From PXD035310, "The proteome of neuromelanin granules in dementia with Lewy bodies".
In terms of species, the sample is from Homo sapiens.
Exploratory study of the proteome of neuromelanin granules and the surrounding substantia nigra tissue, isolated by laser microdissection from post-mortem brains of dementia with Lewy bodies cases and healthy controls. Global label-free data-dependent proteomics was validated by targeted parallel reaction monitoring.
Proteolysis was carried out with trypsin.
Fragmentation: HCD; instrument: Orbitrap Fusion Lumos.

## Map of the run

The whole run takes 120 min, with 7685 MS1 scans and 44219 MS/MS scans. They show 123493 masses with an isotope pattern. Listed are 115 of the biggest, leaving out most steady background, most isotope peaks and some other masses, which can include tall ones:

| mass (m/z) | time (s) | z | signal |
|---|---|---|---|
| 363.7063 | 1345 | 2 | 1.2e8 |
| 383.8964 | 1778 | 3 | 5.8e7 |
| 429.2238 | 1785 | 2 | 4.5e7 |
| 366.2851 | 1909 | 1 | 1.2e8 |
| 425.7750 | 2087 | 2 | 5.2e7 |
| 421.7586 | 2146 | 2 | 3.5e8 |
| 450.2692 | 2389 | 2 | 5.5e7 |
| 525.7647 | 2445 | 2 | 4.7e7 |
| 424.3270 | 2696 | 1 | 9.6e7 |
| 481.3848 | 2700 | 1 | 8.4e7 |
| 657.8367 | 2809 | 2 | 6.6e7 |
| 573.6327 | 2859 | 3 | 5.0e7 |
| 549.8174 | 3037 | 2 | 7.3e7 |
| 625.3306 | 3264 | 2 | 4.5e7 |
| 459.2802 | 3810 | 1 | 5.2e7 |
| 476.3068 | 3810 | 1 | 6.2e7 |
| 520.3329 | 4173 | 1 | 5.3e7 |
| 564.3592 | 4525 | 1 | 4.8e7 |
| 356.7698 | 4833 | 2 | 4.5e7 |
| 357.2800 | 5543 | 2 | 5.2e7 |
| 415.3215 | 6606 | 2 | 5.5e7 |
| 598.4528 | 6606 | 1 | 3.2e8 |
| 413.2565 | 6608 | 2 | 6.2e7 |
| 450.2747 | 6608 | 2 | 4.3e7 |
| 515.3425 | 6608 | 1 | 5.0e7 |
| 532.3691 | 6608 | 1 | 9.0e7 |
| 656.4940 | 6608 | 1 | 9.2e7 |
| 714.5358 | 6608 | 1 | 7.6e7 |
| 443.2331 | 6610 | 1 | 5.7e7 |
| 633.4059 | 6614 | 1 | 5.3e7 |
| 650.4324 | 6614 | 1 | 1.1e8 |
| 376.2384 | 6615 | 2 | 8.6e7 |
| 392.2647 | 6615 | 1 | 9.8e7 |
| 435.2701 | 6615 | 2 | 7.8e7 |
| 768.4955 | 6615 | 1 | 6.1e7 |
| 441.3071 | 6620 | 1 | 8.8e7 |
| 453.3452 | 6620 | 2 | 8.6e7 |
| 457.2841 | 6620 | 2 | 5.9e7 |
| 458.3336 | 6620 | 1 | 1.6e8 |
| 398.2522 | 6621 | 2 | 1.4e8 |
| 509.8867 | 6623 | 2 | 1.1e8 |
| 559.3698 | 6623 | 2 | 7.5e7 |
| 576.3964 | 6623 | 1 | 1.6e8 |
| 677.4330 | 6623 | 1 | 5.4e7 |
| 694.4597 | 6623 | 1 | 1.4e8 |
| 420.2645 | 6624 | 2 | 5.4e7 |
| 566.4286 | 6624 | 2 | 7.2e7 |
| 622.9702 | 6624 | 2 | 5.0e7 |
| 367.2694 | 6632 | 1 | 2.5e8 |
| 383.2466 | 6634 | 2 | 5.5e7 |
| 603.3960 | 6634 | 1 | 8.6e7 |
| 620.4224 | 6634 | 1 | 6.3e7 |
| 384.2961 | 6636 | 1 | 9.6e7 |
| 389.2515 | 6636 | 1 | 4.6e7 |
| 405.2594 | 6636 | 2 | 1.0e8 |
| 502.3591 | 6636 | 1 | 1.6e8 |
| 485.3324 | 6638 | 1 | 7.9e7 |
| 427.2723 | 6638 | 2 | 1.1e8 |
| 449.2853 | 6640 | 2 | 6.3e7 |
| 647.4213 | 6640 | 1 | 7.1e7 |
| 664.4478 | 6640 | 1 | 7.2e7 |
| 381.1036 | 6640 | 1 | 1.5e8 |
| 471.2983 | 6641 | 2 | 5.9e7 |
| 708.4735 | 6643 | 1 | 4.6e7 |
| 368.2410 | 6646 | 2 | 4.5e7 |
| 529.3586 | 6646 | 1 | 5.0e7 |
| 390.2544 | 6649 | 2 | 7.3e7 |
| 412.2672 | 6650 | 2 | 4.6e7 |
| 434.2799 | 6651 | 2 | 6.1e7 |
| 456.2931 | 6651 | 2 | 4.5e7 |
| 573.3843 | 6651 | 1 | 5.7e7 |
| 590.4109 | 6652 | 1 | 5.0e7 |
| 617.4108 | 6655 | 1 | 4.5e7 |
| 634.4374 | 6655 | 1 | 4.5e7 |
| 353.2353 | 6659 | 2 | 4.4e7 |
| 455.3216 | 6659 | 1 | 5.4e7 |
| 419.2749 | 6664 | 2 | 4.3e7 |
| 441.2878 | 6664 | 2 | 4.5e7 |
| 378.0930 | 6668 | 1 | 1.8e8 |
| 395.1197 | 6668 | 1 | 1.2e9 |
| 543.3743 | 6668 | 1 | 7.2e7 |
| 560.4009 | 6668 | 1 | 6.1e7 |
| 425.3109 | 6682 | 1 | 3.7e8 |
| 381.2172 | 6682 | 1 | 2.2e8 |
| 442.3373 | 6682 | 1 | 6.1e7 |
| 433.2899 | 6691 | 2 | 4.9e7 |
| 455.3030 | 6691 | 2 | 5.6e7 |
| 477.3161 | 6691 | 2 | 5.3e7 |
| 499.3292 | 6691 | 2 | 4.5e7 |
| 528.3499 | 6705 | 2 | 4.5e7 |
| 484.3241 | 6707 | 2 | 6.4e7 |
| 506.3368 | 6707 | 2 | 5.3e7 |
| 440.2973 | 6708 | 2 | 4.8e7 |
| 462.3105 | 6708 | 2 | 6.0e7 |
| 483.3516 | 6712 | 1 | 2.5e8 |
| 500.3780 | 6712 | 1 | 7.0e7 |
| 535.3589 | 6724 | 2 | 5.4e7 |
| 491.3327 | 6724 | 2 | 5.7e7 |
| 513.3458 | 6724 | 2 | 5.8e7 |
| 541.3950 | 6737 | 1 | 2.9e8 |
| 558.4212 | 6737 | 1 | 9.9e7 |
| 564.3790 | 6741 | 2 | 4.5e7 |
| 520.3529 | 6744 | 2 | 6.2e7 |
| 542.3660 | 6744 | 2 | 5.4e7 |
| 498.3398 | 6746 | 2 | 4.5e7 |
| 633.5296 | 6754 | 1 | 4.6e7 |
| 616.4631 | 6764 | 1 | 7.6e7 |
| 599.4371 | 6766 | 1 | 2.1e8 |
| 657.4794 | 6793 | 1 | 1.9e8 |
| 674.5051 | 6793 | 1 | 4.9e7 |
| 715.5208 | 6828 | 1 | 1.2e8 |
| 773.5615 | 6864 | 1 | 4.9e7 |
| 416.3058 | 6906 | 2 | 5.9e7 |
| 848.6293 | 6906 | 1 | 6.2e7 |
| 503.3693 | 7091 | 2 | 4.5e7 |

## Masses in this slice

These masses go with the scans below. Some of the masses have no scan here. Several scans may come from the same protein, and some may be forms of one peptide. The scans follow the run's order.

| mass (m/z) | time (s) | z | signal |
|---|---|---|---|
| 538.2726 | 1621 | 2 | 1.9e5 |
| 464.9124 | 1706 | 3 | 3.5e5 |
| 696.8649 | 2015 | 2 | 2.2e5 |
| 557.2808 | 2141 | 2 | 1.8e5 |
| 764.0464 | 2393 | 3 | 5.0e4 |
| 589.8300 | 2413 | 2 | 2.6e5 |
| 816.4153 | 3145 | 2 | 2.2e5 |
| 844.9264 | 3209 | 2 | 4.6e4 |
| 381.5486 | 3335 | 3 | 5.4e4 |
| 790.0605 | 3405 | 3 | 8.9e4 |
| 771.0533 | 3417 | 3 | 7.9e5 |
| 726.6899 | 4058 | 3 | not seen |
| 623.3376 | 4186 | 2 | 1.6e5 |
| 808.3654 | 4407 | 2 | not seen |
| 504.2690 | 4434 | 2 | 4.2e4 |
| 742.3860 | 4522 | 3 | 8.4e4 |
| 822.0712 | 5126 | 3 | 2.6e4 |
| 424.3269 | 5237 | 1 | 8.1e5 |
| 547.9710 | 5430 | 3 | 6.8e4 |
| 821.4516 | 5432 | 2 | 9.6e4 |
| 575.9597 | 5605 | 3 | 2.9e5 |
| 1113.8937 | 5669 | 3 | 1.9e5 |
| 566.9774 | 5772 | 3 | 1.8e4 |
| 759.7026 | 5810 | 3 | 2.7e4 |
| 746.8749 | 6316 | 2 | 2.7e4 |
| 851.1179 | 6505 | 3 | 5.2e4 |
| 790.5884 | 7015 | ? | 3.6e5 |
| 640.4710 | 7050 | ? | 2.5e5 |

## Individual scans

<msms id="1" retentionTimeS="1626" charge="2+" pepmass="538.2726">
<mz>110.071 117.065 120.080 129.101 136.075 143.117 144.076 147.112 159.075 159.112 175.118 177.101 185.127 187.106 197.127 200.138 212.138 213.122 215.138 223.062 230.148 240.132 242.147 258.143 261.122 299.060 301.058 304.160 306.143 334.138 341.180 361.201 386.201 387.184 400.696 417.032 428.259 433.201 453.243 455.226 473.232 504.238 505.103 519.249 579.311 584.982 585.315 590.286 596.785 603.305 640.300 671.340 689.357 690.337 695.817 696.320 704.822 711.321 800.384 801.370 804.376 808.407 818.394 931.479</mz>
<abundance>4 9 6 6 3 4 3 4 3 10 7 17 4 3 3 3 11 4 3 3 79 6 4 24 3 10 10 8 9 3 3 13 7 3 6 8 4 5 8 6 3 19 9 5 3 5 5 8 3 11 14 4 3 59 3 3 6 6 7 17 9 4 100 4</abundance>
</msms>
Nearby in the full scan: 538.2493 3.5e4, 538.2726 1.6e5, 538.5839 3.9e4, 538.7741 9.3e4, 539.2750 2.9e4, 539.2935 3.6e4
Ranking:
- KEDALNETR | 75%
From: Clusterin (CLU, P10909), if the peptide is right
Interpreted peaks: 175.118 (y1), 230.148 (a2), 240.132 (b2-H2O), 258.143 (b2), 400.696 (b7^2), 519.249 (y4), 801.370 (y7-NH3), 818.394 (y7)

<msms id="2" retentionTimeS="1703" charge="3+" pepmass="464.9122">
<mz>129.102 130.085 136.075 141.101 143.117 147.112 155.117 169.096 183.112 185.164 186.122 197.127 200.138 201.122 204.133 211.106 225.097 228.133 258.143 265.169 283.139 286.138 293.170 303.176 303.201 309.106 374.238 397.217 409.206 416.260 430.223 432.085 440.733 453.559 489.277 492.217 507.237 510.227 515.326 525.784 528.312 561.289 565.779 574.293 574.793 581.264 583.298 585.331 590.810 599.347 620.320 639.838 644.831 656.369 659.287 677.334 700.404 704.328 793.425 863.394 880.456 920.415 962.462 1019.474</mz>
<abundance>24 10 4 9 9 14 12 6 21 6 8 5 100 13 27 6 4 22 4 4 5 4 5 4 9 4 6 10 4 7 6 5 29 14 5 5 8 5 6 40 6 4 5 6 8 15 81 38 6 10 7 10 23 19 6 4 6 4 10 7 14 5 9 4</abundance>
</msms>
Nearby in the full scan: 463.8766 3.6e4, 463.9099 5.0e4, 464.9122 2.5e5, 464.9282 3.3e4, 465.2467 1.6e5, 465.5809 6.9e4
Ranking: unknown

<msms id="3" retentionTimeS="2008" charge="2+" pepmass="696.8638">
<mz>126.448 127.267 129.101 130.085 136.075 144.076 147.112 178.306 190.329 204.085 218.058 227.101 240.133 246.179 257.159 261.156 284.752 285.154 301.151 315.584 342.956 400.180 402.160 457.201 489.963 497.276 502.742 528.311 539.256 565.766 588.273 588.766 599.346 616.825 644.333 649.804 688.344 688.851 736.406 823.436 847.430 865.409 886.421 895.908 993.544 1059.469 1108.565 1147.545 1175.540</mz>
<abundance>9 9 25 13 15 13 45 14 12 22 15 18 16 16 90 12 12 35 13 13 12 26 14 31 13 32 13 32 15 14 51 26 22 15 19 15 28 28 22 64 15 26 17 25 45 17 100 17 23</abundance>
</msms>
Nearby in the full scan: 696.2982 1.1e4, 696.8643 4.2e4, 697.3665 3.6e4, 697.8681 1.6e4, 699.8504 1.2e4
Ranking:
- [+57.0215]-NLDGISHAPNAVK | 70%
From: Gamma-glutamyl hydrolase (GGH, Q92820), if the peptide is right
Interpreted peaks: 129.101 (y1-H2O), 130.085 (y1-NH3), 144.076 (a1), 147.112 (y1), 246.179 (y2), 257.159 (a2), 285.154 (b2), 400.180 (b3), 457.201 (b4), 497.276 (y10^2), 528.311 (y5), 565.766 (b11-NH3^2), 599.346 (y6), 688.344 (precursor-NH3^2), 688.851 (precursor-NH3^2+i), 736.406 (y7), 823.436 (y8), 865.409 (b8), 993.544 (y10), 1059.469 (b10-NH3), 1108.565 (y11), 1147.545 (b11)

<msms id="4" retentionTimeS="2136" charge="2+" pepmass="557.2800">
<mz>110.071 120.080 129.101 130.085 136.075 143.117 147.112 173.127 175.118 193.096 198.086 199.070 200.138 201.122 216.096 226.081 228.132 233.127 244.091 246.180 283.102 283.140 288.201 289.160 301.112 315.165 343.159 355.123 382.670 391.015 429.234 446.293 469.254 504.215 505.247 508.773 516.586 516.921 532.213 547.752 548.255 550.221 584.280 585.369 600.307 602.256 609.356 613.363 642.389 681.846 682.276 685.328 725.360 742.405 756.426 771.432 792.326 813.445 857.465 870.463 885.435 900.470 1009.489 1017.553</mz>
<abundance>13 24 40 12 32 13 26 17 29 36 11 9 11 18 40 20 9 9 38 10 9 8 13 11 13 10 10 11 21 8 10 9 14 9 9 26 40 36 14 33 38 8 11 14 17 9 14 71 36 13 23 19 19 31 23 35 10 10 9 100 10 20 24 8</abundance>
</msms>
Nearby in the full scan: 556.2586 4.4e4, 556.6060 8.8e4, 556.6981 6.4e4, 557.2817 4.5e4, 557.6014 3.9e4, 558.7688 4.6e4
Ranking:
- NEGAEPDLIR | 99%
From: Syntaxin-8 (STX8, Q9UNK0)
Interpreted peaks: 175.118 (y1), 216.096 (a2), 226.081 (b2-H2O), 244.091 (b2), 283.102 (b3-H2O), 288.201 (y2), 301.112 (b3), 355.123 (b4-NH3), 613.363 (y5), 742.405 (y6), 813.445 (y7), 870.463 (y8)

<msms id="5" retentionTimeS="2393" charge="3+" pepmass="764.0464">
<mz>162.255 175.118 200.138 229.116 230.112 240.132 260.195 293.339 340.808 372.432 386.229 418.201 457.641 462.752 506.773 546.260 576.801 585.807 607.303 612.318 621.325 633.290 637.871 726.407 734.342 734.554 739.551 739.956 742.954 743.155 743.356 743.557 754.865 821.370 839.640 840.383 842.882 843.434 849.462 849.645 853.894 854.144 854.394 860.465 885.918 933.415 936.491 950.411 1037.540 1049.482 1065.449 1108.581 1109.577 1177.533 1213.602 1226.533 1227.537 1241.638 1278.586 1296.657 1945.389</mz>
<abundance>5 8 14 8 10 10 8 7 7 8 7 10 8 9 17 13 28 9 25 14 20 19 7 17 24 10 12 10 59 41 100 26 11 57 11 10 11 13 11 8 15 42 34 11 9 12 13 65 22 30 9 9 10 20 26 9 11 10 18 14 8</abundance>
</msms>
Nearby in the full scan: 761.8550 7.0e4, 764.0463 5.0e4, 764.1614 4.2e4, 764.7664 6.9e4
Ranking:
- [+57.0215]-KAEGVALTNATGAVESTSQAGDR | 65%
- KAE[+57.0215]GVALTNATGAVESTSQAGDR | 5%
- K[+57.0215]AEGVALTNATGAVESTSQAGDR | 5%
Same sequence; the site is what is uncertain.
From: Protein kinase C and casein kinase substrate in neurons protein 1 (PACSIN1, Q9BY11), if the peptide is right
Interpreted peaks (first sequence): 175.118 (y1), 230.112 (internal-ATG), 240.132 (b2-NH3), 418.201 (y4), 506.773 (b10^2), 546.260 (y5), 576.801 (b12-H2O^2), 585.807 (b12^2), 612.318 (b13-H2O^2), 621.325 (b13^2), 633.290 (y6), 726.407 (b7), 734.342 (y7), 821.370 (y8), 950.411 (y9), 1049.482 (y10), 1177.533 (y12), 1241.638 (b13), 1278.586 (y13)

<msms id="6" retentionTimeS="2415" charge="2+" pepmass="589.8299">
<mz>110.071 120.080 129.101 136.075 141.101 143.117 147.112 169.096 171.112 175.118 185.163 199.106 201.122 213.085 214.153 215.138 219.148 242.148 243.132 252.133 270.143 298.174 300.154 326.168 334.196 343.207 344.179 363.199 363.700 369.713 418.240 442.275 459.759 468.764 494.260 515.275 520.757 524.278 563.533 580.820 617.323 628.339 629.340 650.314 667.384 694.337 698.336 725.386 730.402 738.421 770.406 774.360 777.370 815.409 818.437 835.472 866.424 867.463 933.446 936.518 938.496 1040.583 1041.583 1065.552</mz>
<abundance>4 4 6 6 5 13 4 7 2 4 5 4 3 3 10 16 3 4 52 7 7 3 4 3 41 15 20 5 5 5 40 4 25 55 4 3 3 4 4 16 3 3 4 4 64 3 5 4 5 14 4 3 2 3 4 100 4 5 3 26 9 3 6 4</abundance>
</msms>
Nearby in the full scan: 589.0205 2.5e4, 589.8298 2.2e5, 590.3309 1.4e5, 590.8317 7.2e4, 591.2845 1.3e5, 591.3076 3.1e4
Ranking:
- LETPAPQVPAR | 99%
From: ProSAAS (PCSK1N, Q9UHG2)
Interpreted peaks: 141.101 (internal-PA-CO), 169.096 (internal-PA), 171.112 (internal-TP-CO), 175.118 (y1), 199.106 (internal-TP), 215.138 (a2), 243.132 (b2), 252.133 (internal-TPA-H2O), 270.143 (internal-TPA), 326.168 (b3-H2O), 334.196 (y6^2), 343.207 (y3), 344.179 (b3), 369.713 (y7^2), 418.240 (y8^2), 442.275 (y4), 459.759 (y9-H2O^2), 468.764 (y9^2), 494.260 (b5-H2O), 524.278 (y10-H2O^2), 580.820 (precursor-H2O^2), 667.384 (y6), 738.421 (y7), 818.437 (b8-H2O), 835.472 (y8), 936.518 (y9), 1065.552 (y10)

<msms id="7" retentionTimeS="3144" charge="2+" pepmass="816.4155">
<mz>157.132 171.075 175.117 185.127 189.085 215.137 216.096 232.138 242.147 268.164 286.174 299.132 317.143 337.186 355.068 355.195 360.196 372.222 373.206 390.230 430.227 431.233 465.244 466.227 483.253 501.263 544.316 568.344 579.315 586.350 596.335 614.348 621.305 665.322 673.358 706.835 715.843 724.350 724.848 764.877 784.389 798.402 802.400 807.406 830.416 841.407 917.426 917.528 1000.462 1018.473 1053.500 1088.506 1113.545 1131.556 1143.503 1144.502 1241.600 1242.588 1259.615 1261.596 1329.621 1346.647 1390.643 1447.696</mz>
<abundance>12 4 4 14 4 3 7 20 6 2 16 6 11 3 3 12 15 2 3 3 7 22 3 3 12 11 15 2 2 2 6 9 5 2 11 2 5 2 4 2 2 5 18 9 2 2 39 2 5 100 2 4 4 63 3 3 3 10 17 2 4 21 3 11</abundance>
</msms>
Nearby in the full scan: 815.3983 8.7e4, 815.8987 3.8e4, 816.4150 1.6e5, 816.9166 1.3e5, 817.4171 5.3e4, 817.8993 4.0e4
Ranking:
- ALTSQLTDEELAQGR | 99%
From: NAD-dependent malic enzyme, mitochondrial (ME2, P23368)
Interpreted peaks: 157.132 (a2), 171.075 (internal-TS-H2O), 175.117 (y1), 185.127 (b2), 189.085 (internal-TS), 215.137 (internal-LT), 216.096 (internal-SQ), 232.138 (y2), 242.147 (internal-QL), 268.164 (b3-H2O), 286.174 (b3), 299.132 (internal-TSQ-H2O), 317.143 (internal-TSQ), 355.195 (b4-H2O), 360.196 (y3), 373.206 (b4), 430.227 (internal-LTSQ), 431.233 (y4), 483.253 (b5-H2O), 501.263 (b5), 544.316 (y5), 586.350 (a6), 596.335 (b6-H2O), 614.348 (b6), 621.305 (y11-H2O^2), 673.358 (y6), 715.843 (y13-NH3^2), 724.350 (y13^2), 724.848 (y13^2+i), 784.389 (y7-H2O), 802.400 (y7), 807.406 (precursor-H2O^2), 830.416 (b8), 917.426 (y8), 1000.462 (y9-H2O), 1018.473 (y9), 1088.506 (b10), 1113.545 (y10-H2O), 1131.556 (y10), 1241.600 (y11-H2O), 1242.588 (y11-NH3), 1259.615 (y11), 1329.621 (y12-NH3), 1346.647 (y12), 1447.696 (y13)

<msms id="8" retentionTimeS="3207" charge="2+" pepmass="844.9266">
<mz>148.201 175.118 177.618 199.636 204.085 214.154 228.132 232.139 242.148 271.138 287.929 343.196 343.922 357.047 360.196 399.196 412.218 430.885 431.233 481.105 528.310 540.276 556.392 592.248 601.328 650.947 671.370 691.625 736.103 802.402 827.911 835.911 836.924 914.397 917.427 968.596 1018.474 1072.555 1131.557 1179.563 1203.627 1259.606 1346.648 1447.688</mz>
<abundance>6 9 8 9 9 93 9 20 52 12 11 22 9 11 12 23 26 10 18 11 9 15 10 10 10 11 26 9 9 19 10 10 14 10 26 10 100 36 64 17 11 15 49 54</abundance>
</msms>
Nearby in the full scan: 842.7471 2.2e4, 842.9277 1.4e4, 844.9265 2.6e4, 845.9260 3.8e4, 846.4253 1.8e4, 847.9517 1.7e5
Relative to scan 7, this peptide measures about 57.02 Da heavier. Recurring here: that scan's y4, y7, y8, y9, y10, y11, y12 and y13. Shifted by that mass: that scan's b2 to 242.148, b3 to 343.196, b6 to 671.370.
Ranking:
- [+57.0215]-ALTSQLTDEELAQGR | 65%
From: NAD-dependent malic enzyme, mitochondrial (ME2, P23368), if the peptide is right
Interpreted peaks: 175.118 (y1), 214.154 (a2), 232.139 (y2), 242.148 (b2), 343.196 (b3), 360.196 (y3), 412.218 (b4-H2O), 431.233 (y4), 540.276 (b5-H2O), 671.370 (b6), 802.402 (y7), 835.911 (precursor-H2O^2), 917.427 (y8), 1018.474 (y9), 1131.557 (y10), 1259.606 (y11), 1346.648 (y12), 1447.688 (y13)

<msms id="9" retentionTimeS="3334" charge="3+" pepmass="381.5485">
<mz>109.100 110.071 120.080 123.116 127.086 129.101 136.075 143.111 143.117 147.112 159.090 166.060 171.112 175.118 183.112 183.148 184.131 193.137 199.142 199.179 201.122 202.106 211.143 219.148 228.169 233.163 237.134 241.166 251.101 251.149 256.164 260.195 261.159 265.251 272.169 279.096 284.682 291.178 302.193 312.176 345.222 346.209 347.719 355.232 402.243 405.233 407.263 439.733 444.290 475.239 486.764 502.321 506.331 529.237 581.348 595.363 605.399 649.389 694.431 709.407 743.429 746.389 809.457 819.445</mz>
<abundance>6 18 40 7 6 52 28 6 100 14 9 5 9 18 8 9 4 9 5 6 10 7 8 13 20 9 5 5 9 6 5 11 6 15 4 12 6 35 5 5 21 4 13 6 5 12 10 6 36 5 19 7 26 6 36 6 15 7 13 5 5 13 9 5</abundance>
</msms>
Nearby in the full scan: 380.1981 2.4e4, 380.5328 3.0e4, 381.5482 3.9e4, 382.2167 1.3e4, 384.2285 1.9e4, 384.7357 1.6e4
Ranking:
- GIYDIHVGLR | 99%
From: H(+)/Cl(-) exchange transporter 6 (CLCN6, P51797)
Interpreted peaks: 110.071 (imm(H)), 136.075 (imm(Y)), 143.117 (a2), 171.112 (b2), 175.118 (y1), 237.134 (internal-HV), 251.101 (internal-YD-CO), 251.149 (internal-IH), 279.096 (internal-YD), 291.178 (y5^2), 345.222 (y3), 347.719 (y6^2), 405.233 (y7^2), 444.290 (y4), 486.764 (y8^2), 529.237 (internal-YDIH), 581.348 (y5), 694.431 (y6), 809.457 (y7)

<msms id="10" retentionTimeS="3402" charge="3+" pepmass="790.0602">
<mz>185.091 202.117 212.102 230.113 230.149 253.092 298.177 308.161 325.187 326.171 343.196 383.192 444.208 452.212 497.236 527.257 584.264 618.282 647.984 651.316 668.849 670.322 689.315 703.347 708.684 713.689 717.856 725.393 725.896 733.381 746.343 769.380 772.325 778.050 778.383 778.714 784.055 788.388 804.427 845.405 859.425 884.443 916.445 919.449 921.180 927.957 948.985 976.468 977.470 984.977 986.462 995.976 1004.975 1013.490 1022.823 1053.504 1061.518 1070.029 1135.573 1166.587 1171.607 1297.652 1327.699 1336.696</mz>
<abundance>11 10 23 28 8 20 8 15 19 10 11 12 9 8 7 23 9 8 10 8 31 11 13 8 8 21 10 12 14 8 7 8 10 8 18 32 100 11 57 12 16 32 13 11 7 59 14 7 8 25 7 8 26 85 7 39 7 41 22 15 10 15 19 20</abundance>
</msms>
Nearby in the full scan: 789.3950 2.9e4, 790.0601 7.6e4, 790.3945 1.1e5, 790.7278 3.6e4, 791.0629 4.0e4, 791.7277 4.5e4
Ranking:
- QTIGNSC[+57.0215]GTIGLIH[+57.0215]AVANNQDK | 70%
From: Ubiquitin carboxyl-terminal hydrolase isozyme L1 (UCHL1, P09936), if the peptide is right
Interpreted peaks: 202.117 (a2), 212.102 (b2-H2O), 230.113 (b2), 325.187 (b3-H2O), 326.171 (b3-NH3), 343.196 (b3), 383.192 (b4-NH3), 497.236 (b5-NH3), 527.257 (y9^2), 584.264 (b6-NH3), 618.282 (y5), 668.849 (y12^2), 689.315 (y6), 713.689 (y20^3), 725.393 (y13^2), 725.896 (y13^2+i), 784.055 (precursor-H2O^3), 788.388 (y7), 804.427 (y15^2), 859.425 (y8), 884.443 (y16^2), 919.449 (y17-NH3^2), 927.957 (y17^2), 976.468 (y18-NH3^2), 984.977 (y18^2), 1004.975 (y19-NH3^2), 1013.490 (y19^2), 1053.504 (y9), 1061.518 (y20-NH3^2), 1070.029 (y20^2), 1166.587 (y10), 1297.652 (b13-H2O), 1336.696 (y12)

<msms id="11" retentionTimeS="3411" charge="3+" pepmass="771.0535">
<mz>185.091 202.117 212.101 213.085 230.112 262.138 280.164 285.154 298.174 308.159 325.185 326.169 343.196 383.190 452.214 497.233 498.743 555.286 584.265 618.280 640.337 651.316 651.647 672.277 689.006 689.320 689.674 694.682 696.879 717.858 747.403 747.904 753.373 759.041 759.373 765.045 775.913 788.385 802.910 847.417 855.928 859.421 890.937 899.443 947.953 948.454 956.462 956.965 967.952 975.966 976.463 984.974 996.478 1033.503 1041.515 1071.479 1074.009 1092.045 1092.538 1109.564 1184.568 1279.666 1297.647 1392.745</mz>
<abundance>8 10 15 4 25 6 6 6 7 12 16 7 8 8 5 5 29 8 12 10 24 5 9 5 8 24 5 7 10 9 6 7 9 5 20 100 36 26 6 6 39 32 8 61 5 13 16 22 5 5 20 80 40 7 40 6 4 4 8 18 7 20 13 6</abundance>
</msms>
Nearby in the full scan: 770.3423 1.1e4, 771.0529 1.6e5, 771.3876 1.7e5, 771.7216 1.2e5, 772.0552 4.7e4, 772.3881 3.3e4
Ranking:
- QTIGNSC[+57.0215]GTIGLIHAVANNQDK | 99%
From: Ubiquitin carboxyl-terminal hydrolase isozyme L1 (UCHL1, P09936)
Interpreted peaks: 202.117 (a2), 212.101 (b2-H2O), 213.085 (b2-NH3), 230.112 (b2), 262.138 (y2), 285.154 (internal-IGN), 325.185 (b3-H2O), 326.169 (b3-NH3), 343.196 (b3), 383.190 (b4-NH3), 497.233 (b5-NH3), 498.743 (y9^2), 555.286 (y10^2), 584.265 (b6-NH3), 618.280 (y5), 640.337 (y12^2), 689.320 (y6), 694.682 (y20^3), 696.879 (y13^2), 717.858 (b14-H2O^2), 747.403 (y14^2), 747.904 (y14^2+i), 753.373 (b15-H2O^2), 765.045 (precursor-H2O^3), 775.913 (y15^2), 788.385 (y7), 802.910 (b16-H2O^2), 847.417 (y16-NH3^2), 855.928 (y16^2), 859.421 (y8), 890.937 (y17-NH3^2), 899.443 (y17^2), 947.953 (y18-NH3^2), 956.462 (y18^2), 956.965 (y18^2+i), 975.966 (y19-H2O^2), 976.463 (y19-NH3^2), 984.974 (y19^2), 996.478 (y9), 1041.515 (y20^2), 1071.479 (b11-H2O), 1074.009 (b21-H2O^2), 1092.045 (y21^2), 1092.538 (y10-NH3), 1109.564 (y10), 1184.568 (b12-H2O), 1279.666 (y12), 1297.647 (b13-H2O), 1392.745 (y13)

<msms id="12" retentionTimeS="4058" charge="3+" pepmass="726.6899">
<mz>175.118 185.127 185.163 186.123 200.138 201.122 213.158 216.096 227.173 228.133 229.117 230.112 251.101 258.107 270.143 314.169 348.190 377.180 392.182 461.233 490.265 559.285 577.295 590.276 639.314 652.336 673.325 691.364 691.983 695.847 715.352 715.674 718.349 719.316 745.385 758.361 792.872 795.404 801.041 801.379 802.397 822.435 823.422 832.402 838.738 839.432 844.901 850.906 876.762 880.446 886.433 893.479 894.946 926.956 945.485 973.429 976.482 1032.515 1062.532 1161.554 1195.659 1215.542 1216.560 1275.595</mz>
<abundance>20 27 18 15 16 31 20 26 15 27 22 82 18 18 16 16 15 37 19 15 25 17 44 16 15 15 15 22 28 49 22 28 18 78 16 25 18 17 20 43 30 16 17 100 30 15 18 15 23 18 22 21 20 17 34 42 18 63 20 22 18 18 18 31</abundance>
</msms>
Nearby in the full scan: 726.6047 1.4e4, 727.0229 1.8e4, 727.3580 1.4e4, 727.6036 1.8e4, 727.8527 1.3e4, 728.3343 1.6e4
Ranking:
- TQFLSPTQNESLLEENAEK | 99%
From: AP-3 complex subunit beta-2 (AP3B2, Q13367)
Interpreted peaks: 201.122 (internal-LS), 227.173 (internal-LL), 230.112 (b2), 348.190 (internal-FLS), 377.180 (b3), 461.233 (y4), 490.265 (b4), 559.285 (b5-H2O), 577.295 (b5), 590.276 (y5), 719.316 (y6), 758.361 (b7-NH3), 792.872 (y14-NH3^2), 801.379 (y14^2), 832.402 (y7), 844.901 (y15^2), 886.433 (b8-NH3), 945.485 (y8), 1032.515 (y9), 1161.554 (y10), 1275.595 (y11)

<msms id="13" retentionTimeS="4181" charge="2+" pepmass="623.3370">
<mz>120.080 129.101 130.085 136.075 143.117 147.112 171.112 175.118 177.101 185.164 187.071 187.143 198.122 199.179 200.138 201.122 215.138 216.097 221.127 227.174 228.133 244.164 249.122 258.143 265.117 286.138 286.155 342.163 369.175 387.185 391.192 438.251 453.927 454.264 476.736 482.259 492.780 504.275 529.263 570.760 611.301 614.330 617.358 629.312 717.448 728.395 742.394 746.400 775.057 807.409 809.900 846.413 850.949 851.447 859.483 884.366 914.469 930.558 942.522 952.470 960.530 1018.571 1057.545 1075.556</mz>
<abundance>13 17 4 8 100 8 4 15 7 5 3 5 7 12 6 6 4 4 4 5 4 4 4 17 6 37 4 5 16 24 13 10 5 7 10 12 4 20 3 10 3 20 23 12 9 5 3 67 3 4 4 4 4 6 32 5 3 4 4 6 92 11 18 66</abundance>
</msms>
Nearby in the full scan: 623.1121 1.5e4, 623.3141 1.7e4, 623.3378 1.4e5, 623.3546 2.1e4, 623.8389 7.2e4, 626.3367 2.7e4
Ranking:
- [+57.0215]-IDTIEIITDR | 75%
From: Heterogeneous nuclear ribonucleoproteins A2/B1 (HNRNPA2B1, P22626), if the peptide is right
Interpreted peaks: 143.117 (a1), 171.112 (b1), 175.118 (y1), 187.143 (internal-TI-CO), 199.179 (internal-II-CO), 215.138 (internal-TI), 227.174 (internal-II), 258.143 (a2), 286.138 (b2), 369.175 (b3-H2O), 387.185 (b3), 391.192 (y3), 482.259 (b4-H2O), 504.275 (y4), 611.301 (b5-H2O), 614.330 (precursor-H2O^2), 617.358 (y5), 629.312 (b5), 728.395 (y6-H2O), 742.394 (b6), 746.400 (y6), 859.483 (y7), 942.522 (y8-H2O), 960.530 (y8), 1057.545 (y9-H2O), 1075.556 (y9)

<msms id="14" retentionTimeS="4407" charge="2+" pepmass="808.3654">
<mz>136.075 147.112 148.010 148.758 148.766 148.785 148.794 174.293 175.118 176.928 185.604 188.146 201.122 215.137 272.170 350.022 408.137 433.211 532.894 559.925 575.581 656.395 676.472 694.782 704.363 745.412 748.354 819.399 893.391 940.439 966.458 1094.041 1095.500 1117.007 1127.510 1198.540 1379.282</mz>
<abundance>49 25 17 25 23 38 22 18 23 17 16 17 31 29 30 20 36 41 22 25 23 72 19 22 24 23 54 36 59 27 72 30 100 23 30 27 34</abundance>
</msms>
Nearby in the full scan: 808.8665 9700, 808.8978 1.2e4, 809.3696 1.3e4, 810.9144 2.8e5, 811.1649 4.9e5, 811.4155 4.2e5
Ranking:
- EDYIEFASLDGSNR | 99%
From: Prolow-density lipoprotein receptor-related protein 1 (LRP1, Q07954)
Interpreted peaks: 136.075 (imm(Y)), 175.118 (y1), 408.137 (b3), 433.211 (y4), 748.354 (y7), 966.458 (y9), 1095.500 (y10)

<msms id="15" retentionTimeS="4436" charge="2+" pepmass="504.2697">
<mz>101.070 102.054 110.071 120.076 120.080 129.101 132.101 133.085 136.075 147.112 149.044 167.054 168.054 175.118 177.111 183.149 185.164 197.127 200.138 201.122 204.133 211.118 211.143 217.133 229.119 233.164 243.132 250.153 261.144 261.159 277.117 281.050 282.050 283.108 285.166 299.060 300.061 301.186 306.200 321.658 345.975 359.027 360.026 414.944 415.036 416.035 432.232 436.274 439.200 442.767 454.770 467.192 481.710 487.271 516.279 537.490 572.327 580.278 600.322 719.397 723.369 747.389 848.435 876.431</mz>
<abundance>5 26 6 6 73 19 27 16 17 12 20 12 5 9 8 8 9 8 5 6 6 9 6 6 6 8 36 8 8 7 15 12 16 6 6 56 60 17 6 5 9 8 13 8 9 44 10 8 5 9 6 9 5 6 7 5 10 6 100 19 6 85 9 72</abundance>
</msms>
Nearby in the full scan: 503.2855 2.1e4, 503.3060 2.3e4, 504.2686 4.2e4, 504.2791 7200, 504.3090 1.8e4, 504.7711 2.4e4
Ranking:
- [+57.0215]-ARFPAFEL | 50%
From: Glutathione S-transferase LANCL1 (LANCL1, O43813), if the peptide is right
Interpreted peaks: 101.070 (a1), 102.054 (imm(E)), 120.080 (imm(F)), 132.101 (y1), 243.132 (y2-H2O), 261.144 (y2), 277.117 (internal-FE), 285.166 (b2), 432.232 (b3), 572.327 (a5), 600.322 (b5), 719.397 (a6), 723.369 (y6), 747.389 (b6), 848.435 (a7), 876.431 (b7)

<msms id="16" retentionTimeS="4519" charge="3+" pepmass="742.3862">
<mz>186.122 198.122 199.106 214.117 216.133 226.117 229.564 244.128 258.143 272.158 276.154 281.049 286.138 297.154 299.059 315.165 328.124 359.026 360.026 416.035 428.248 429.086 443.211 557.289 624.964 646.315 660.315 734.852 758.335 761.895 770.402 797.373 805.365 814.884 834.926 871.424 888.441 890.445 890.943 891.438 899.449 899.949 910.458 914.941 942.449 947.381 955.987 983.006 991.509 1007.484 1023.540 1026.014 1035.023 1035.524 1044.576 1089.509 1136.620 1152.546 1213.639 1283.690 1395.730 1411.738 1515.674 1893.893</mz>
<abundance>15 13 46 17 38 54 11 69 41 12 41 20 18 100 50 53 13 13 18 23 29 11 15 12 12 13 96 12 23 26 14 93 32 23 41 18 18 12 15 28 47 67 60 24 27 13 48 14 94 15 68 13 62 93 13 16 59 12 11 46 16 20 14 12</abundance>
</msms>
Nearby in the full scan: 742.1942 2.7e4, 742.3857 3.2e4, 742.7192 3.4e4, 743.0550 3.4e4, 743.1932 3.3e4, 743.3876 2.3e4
Ranking:
- [+57.0215]-VSALEEQQFLIIHPTADEK | 80%
From: A-type potassium channel modulatory protein DPP6 (DPP6, P42658), if the peptide is right
Interpreted peaks: 199.106 (internal-PT), 216.133 (a2), 226.117 (b2-H2O), 244.128 (b2), 258.143 (y2-H2O), 272.158 (internal-SAL), 276.154 (y2), 297.154 (b3-H2O), 315.165 (b3), 428.248 (b4), 443.211 (internal-ALEE), 557.289 (b5), 660.315 (y6), 761.895 (y13-NH3^2), 770.402 (y13^2), 797.373 (y7), 834.926 (y14^2), 890.445 (y15-H2O^2), 890.943 (y15-NH3^2), 891.438 (y15-NH3^2+i), 899.449 (y15^2), 899.949 (y15^2+i), 910.458 (y8), 942.449 (b8), 955.987 (y16^2), 991.509 (y17^2), 1023.540 (y9), 1026.014 (y18-H2O^2), 1035.023 (y18^2), 1035.524 (y18^2+i), 1089.509 (b9), 1136.620 (y10), 1283.690 (y11), 1411.738 (y12)

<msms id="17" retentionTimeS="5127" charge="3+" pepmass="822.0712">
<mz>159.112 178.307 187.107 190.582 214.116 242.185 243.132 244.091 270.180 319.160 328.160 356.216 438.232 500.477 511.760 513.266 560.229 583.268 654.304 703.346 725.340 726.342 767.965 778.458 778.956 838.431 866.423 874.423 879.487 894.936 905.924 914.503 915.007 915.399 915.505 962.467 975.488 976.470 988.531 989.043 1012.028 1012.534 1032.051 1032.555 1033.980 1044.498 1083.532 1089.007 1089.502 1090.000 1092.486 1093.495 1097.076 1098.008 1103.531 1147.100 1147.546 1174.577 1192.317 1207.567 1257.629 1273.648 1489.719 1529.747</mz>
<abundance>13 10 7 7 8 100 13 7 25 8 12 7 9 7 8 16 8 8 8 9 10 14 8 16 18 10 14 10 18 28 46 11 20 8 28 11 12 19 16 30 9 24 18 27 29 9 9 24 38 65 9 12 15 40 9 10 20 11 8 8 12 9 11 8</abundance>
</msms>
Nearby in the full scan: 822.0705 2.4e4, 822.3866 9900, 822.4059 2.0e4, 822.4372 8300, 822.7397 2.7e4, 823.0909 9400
Ranking:
- [+57.0215]-LVQDYGLESEVAQHLAATYGDK | 75%
From: Glycerol-3-phosphate dehydrogenase, mitochondrial (GPD2, P43304), if the peptide is right
Interpreted peaks: 242.185 (a2), 243.132 (internal-LE), 244.091 (internal-QD), 270.180 (b2), 319.160 (y3), 513.266 (b4), 583.268 (y5), 654.304 (y6), 725.340 (y7), 838.431 (y8), 866.423 (y16^2), 894.936 (y17^2), 976.470 (y18^2), 1033.980 (y19^2), 1044.498 (b9-H2O), 1089.007 (y20-H2O^2), 1089.502 (y20-NH3^2), 1090.000 (y20-NH3^2+i), 1098.008 (y20^2), 1103.531 (y10), 1147.546 (y21^2), 1174.577 (y11), 1273.648 (y12), 1489.719 (b13)

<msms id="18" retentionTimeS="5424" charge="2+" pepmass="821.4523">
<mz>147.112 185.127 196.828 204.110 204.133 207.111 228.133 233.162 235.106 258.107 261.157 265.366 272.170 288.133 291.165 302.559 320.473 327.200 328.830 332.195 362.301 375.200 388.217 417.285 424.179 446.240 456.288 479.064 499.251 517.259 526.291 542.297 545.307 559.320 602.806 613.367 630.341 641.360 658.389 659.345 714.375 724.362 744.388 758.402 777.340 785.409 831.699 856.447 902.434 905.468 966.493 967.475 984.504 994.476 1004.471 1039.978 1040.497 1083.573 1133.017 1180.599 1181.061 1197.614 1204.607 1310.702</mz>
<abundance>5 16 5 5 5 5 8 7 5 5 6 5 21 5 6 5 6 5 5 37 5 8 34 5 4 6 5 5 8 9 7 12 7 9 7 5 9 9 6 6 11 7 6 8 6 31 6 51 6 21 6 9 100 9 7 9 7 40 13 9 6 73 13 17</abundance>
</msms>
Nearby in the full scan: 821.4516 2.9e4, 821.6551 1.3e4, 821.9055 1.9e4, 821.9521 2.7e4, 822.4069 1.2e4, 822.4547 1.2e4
Ranking:
- LAFLNVQAAEEALPR | 99%
From: Glycerol-3-phosphate dehydrogenase, mitochondrial (GPD2, P43304)
Interpreted peaks: 185.127 (b2), 228.133 (internal-LN), 233.162 (internal-FL-CO), 261.157 (internal-FL), 272.170 (y2), 327.200 (internal-LNV), 332.195 (b3), 375.200 (internal-FLN), 446.240 (internal-AFLN), 456.288 (y4), 559.320 (b5), 641.360 (b6-NH3), 658.389 (b6), 714.375 (y6), 785.409 (y7), 856.447 (y8), 966.493 (y9-H2O), 967.475 (y9-NH3), 984.504 (y9), 1083.573 (y10), 1197.614 (y11), 1310.702 (y12)

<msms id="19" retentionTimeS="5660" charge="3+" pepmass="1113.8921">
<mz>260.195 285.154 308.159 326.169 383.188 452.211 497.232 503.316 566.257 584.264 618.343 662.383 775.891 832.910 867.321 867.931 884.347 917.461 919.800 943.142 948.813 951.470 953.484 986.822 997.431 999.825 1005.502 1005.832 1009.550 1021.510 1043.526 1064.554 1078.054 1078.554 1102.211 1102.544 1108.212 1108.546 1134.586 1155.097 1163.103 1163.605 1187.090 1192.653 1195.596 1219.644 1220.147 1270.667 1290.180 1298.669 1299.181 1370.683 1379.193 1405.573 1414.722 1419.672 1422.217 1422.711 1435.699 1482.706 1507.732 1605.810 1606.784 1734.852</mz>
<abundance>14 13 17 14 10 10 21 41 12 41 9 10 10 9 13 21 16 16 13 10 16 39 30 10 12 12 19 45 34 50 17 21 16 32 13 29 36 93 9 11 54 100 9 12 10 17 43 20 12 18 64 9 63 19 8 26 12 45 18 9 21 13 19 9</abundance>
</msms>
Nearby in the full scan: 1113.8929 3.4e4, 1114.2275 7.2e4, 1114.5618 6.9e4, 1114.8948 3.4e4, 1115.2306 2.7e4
Ranking:
- [-17.0265]-QTIGNSC[+57.0215]GTIGLIHAVANNQDKLGFEDGSVLK | 99%
From: Ubiquitin carboxyl-terminal hydrolase isozyme L1 (UCHL1, P09936)
Interpreted peaks: 260.195 (y2), 285.154 (internal-IGN), 308.159 (b3-H2O), 326.169 (b3), 383.188 (b4), 497.232 (b5), 503.316 (y5), 566.257 (b6-H2O), 584.264 (b6), 618.343 (y6), 867.931 (y16^2), 884.347 (b9-H2O), 917.461 (y17^2), 951.470 (y9), 997.431 (b10-H2O), 1005.502 (y29^3), 1005.832 (y29^3+i), 1021.510 (y19^2), 1064.554 (y10), 1078.054 (y20^2), 1078.554 (y20^2+i), 1108.212 (precursor-NH3^3), 1108.546 (precursor-NH3^3+i), 1134.586 (y21^2), 1163.103 (y22^2), 1163.605 (y22^2+i), 1192.653 (y11), 1219.644 (y23^2), 1220.147 (y23^2+i), 1290.180 (y25-NH3^2), 1298.669 (y25^2), 1422.217 (y27^2), 1435.699 (b14), 1507.732 (y29^2), 1605.810 (b16), 1734.852 (y16)

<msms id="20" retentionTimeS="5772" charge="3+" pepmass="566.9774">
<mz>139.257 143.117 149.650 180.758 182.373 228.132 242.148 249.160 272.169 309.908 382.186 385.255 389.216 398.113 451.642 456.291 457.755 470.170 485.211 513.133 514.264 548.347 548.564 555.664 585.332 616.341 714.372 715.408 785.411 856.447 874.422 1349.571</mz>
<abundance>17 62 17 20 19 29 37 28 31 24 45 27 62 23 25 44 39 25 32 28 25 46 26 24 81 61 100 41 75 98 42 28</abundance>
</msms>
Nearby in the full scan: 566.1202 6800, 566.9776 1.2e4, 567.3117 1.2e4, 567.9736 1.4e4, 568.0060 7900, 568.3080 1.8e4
Against scan 18, the neutral mass is about 57.02 Da heavier. The peaks in common include scan 18's y2, y4, y6, y7 and y8. Moved by the same mass: scan 18's b2 to 242.148, b3 to 389.216, b5 to 616.341, b6 to 715.408.
Ranking:
- [+57.0215]-LAFLNVQAAEEALPR | 70%
From: Glycerol-3-phosphate dehydrogenase, mitochondrial (GPD2, P43304), if the peptide is right
Interpreted peaks: 143.117 (a1), 228.132 (internal-LN), 242.148 (b2), 272.169 (y2), 385.255 (y3), 389.216 (b3), 456.291 (y4), 585.332 (y5), 616.341 (b5), 714.372 (y6), 715.408 (b6), 785.411 (y7), 856.447 (y8)

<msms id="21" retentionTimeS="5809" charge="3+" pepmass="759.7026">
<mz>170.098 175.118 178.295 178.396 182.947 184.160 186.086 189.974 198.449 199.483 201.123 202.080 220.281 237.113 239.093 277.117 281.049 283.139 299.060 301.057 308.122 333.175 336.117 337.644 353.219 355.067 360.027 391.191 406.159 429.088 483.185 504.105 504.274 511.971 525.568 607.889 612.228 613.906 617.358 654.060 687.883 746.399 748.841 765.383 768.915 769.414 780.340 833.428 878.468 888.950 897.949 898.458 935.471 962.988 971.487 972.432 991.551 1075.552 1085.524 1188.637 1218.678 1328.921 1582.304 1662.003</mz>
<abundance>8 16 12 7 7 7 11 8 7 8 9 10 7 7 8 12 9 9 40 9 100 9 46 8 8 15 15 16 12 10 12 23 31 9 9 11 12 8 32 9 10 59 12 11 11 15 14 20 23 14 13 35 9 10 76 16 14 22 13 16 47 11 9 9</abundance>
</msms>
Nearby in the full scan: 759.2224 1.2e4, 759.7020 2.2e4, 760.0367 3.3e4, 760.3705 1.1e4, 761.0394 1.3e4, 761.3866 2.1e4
Ranking:
- [+57.0215]-DYFEEYGKIDTIEIITDR | 70%
From: Heterogeneous nuclear ribonucleoproteins A2/B1 (HNRNPA2B1, P22626), if the peptide is right
Interpreted peaks: 175.118 (y1), 277.117 (internal-FE), 308.122 (a2), 336.117 (b2), 391.191 (y3), 406.159 (internal-FEE), 483.185 (b3), 504.274 (y4), 612.228 (b4), 617.358 (y5), 746.399 (y6), 768.915 (y13^2), 769.414 (y13^2+i), 833.428 (y14^2), 888.950 (y15-H2O^2), 897.949 (y15^2), 971.487 (y16^2), 1075.552 (y9), 1188.637 (y10)

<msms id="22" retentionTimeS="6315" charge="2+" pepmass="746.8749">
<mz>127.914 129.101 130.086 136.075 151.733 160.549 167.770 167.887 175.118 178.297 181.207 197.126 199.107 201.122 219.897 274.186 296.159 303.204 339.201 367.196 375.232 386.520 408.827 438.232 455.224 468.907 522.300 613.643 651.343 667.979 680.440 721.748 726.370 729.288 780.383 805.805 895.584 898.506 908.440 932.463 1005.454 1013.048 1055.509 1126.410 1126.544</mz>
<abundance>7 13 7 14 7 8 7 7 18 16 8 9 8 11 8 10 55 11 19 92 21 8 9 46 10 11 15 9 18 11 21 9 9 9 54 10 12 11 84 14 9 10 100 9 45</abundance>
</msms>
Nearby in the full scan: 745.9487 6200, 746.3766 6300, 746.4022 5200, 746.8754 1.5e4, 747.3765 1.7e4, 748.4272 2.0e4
Ranking:
- [-17.0265]-QLAAAFQEEFTVR | 99%
From: RNA-binding protein FXR2 (FXR2, P51116)
Interpreted peaks: 175.118 (y1), 197.126 (a2), 201.122 (internal-TV), 274.186 (y2), 296.159 (b3), 339.201 (a4), 367.196 (b4), 375.232 (y3), 438.232 (b5), 522.300 (y4), 651.343 (y5), 780.383 (y6), 908.440 (y7), 1055.509 (y8), 1126.544 (y9)

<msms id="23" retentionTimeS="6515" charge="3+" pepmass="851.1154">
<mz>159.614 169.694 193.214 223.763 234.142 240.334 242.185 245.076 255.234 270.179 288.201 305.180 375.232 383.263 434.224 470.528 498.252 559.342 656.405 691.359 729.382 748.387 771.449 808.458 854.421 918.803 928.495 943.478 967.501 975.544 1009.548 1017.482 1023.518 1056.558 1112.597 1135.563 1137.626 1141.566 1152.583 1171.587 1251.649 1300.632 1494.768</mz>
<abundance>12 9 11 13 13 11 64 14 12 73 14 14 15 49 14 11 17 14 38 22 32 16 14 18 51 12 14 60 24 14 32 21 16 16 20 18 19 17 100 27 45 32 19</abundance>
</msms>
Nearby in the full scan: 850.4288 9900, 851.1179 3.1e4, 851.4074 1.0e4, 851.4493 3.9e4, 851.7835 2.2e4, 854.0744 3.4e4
Ranking:
- [+57.0215]-VILPVSVDEYQVGQLYSVAEASK | 70%
From: Phosphatidylinositol transfer protein alpha isoform (PITPNA, Q00169), if the peptide is right
Interpreted peaks: 234.142 (y2), 242.185 (a2), 245.076 (internal-DE), 270.179 (b2), 305.180 (y3), 383.263 (b3), 434.224 (y4), 498.252 (internal-PVSVD), 691.359 (y7), 854.421 (y8), 967.501 (y9), 1009.548 (b9), 1135.563 (y11-NH3), 1141.566 (y21^2), 1152.583 (y11), 1251.649 (y12)

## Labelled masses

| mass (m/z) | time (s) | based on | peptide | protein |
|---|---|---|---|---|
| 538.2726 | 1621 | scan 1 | KEDALNETR (uncertain) | CLU, if the peptide is right |
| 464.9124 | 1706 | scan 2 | unknown | - |
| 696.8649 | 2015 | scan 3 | [+57.0215]-NLDGISHAPNAVK (uncertain) | GGH, if the peptide is right |
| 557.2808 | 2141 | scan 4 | NEGAEPDLIR | STX8 |
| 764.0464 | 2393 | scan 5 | [+57.0215]-KAEGVALTNATGAVESTSQAGDR (uncertain) | PACSIN1, if the peptide is right |
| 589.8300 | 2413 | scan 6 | LETPAPQVPAR | PCSK1N |
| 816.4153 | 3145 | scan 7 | ALTSQLTDEELAQGR | ME2 |
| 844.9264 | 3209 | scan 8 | [+57.0215]-ALTSQLTDEELAQGR (uncertain) | ME2, if the peptide is right |
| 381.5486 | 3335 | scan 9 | GIYDIHVGLR | CLCN6 |
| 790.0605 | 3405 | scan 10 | QTIGNSC[+57.0215]GTIGLIH[+57.0215]AVANNQDK (uncertain) | UCHL1, if the peptide is right |
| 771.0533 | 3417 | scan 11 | QTIGNSC[+57.0215]GTIGLIHAVANNQDK | UCHL1 |
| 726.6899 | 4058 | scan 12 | TQFLSPTQNESLLEENAEK | AP3B2 |
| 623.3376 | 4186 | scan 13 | [+57.0215]-IDTIEIITDR (uncertain) | HNRNPA2B1, if the peptide is right |
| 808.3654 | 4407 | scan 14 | EDYIEFASLDGSNR | LRP1 |
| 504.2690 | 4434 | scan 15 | [+57.0215]-ARFPAFEL (only a guess) | LANCL1, if the peptide is right |
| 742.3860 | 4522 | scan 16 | [+57.0215]-VSALEEQQFLIIHPTADEK (uncertain) | DPP6, if the peptide is right |
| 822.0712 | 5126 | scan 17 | [+57.0215]-LVQDYGLESEVAQHLAATYGDK (uncertain) | GPD2, if the peptide is right |
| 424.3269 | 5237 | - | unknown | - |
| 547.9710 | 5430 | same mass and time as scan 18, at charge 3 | LAFLNVQAAEEALPR | GPD2 |
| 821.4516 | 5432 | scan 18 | LAFLNVQAAEEALPR | GPD2 |
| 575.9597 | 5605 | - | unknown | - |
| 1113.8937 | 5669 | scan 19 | [-17.0265]-QTIGNSC[+57.0215]GTIGLIHAVANNQDKLGFEDGSVLK | UCHL1 |
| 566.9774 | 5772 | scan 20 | [+57.0215]-LAFLNVQAAEEALPR (uncertain) | GPD2, if the peptide is right |
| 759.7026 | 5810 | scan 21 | [+57.0215]-DYFEEYGKIDTIEIITDR (uncertain) | HNRNPA2B1, if the peptide is right |
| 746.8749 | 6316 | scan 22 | [-17.0265]-QLAAAFQEEFTVR | FXR2 |
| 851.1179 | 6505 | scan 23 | [+57.0215]-VILPVSVDEYQVGQLYSVAEASK (uncertain) | PITPNA, if the peptide is right |
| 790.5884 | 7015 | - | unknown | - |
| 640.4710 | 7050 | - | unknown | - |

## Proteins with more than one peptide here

- Scans 11 and 19: 2 peptides of Ubiquitin carboxyl-terminal hydrolase isozyme L1 (UCHL1, P09936). These scans cover residues 84-115 of its 223 residues. Scan 10 may belong here too.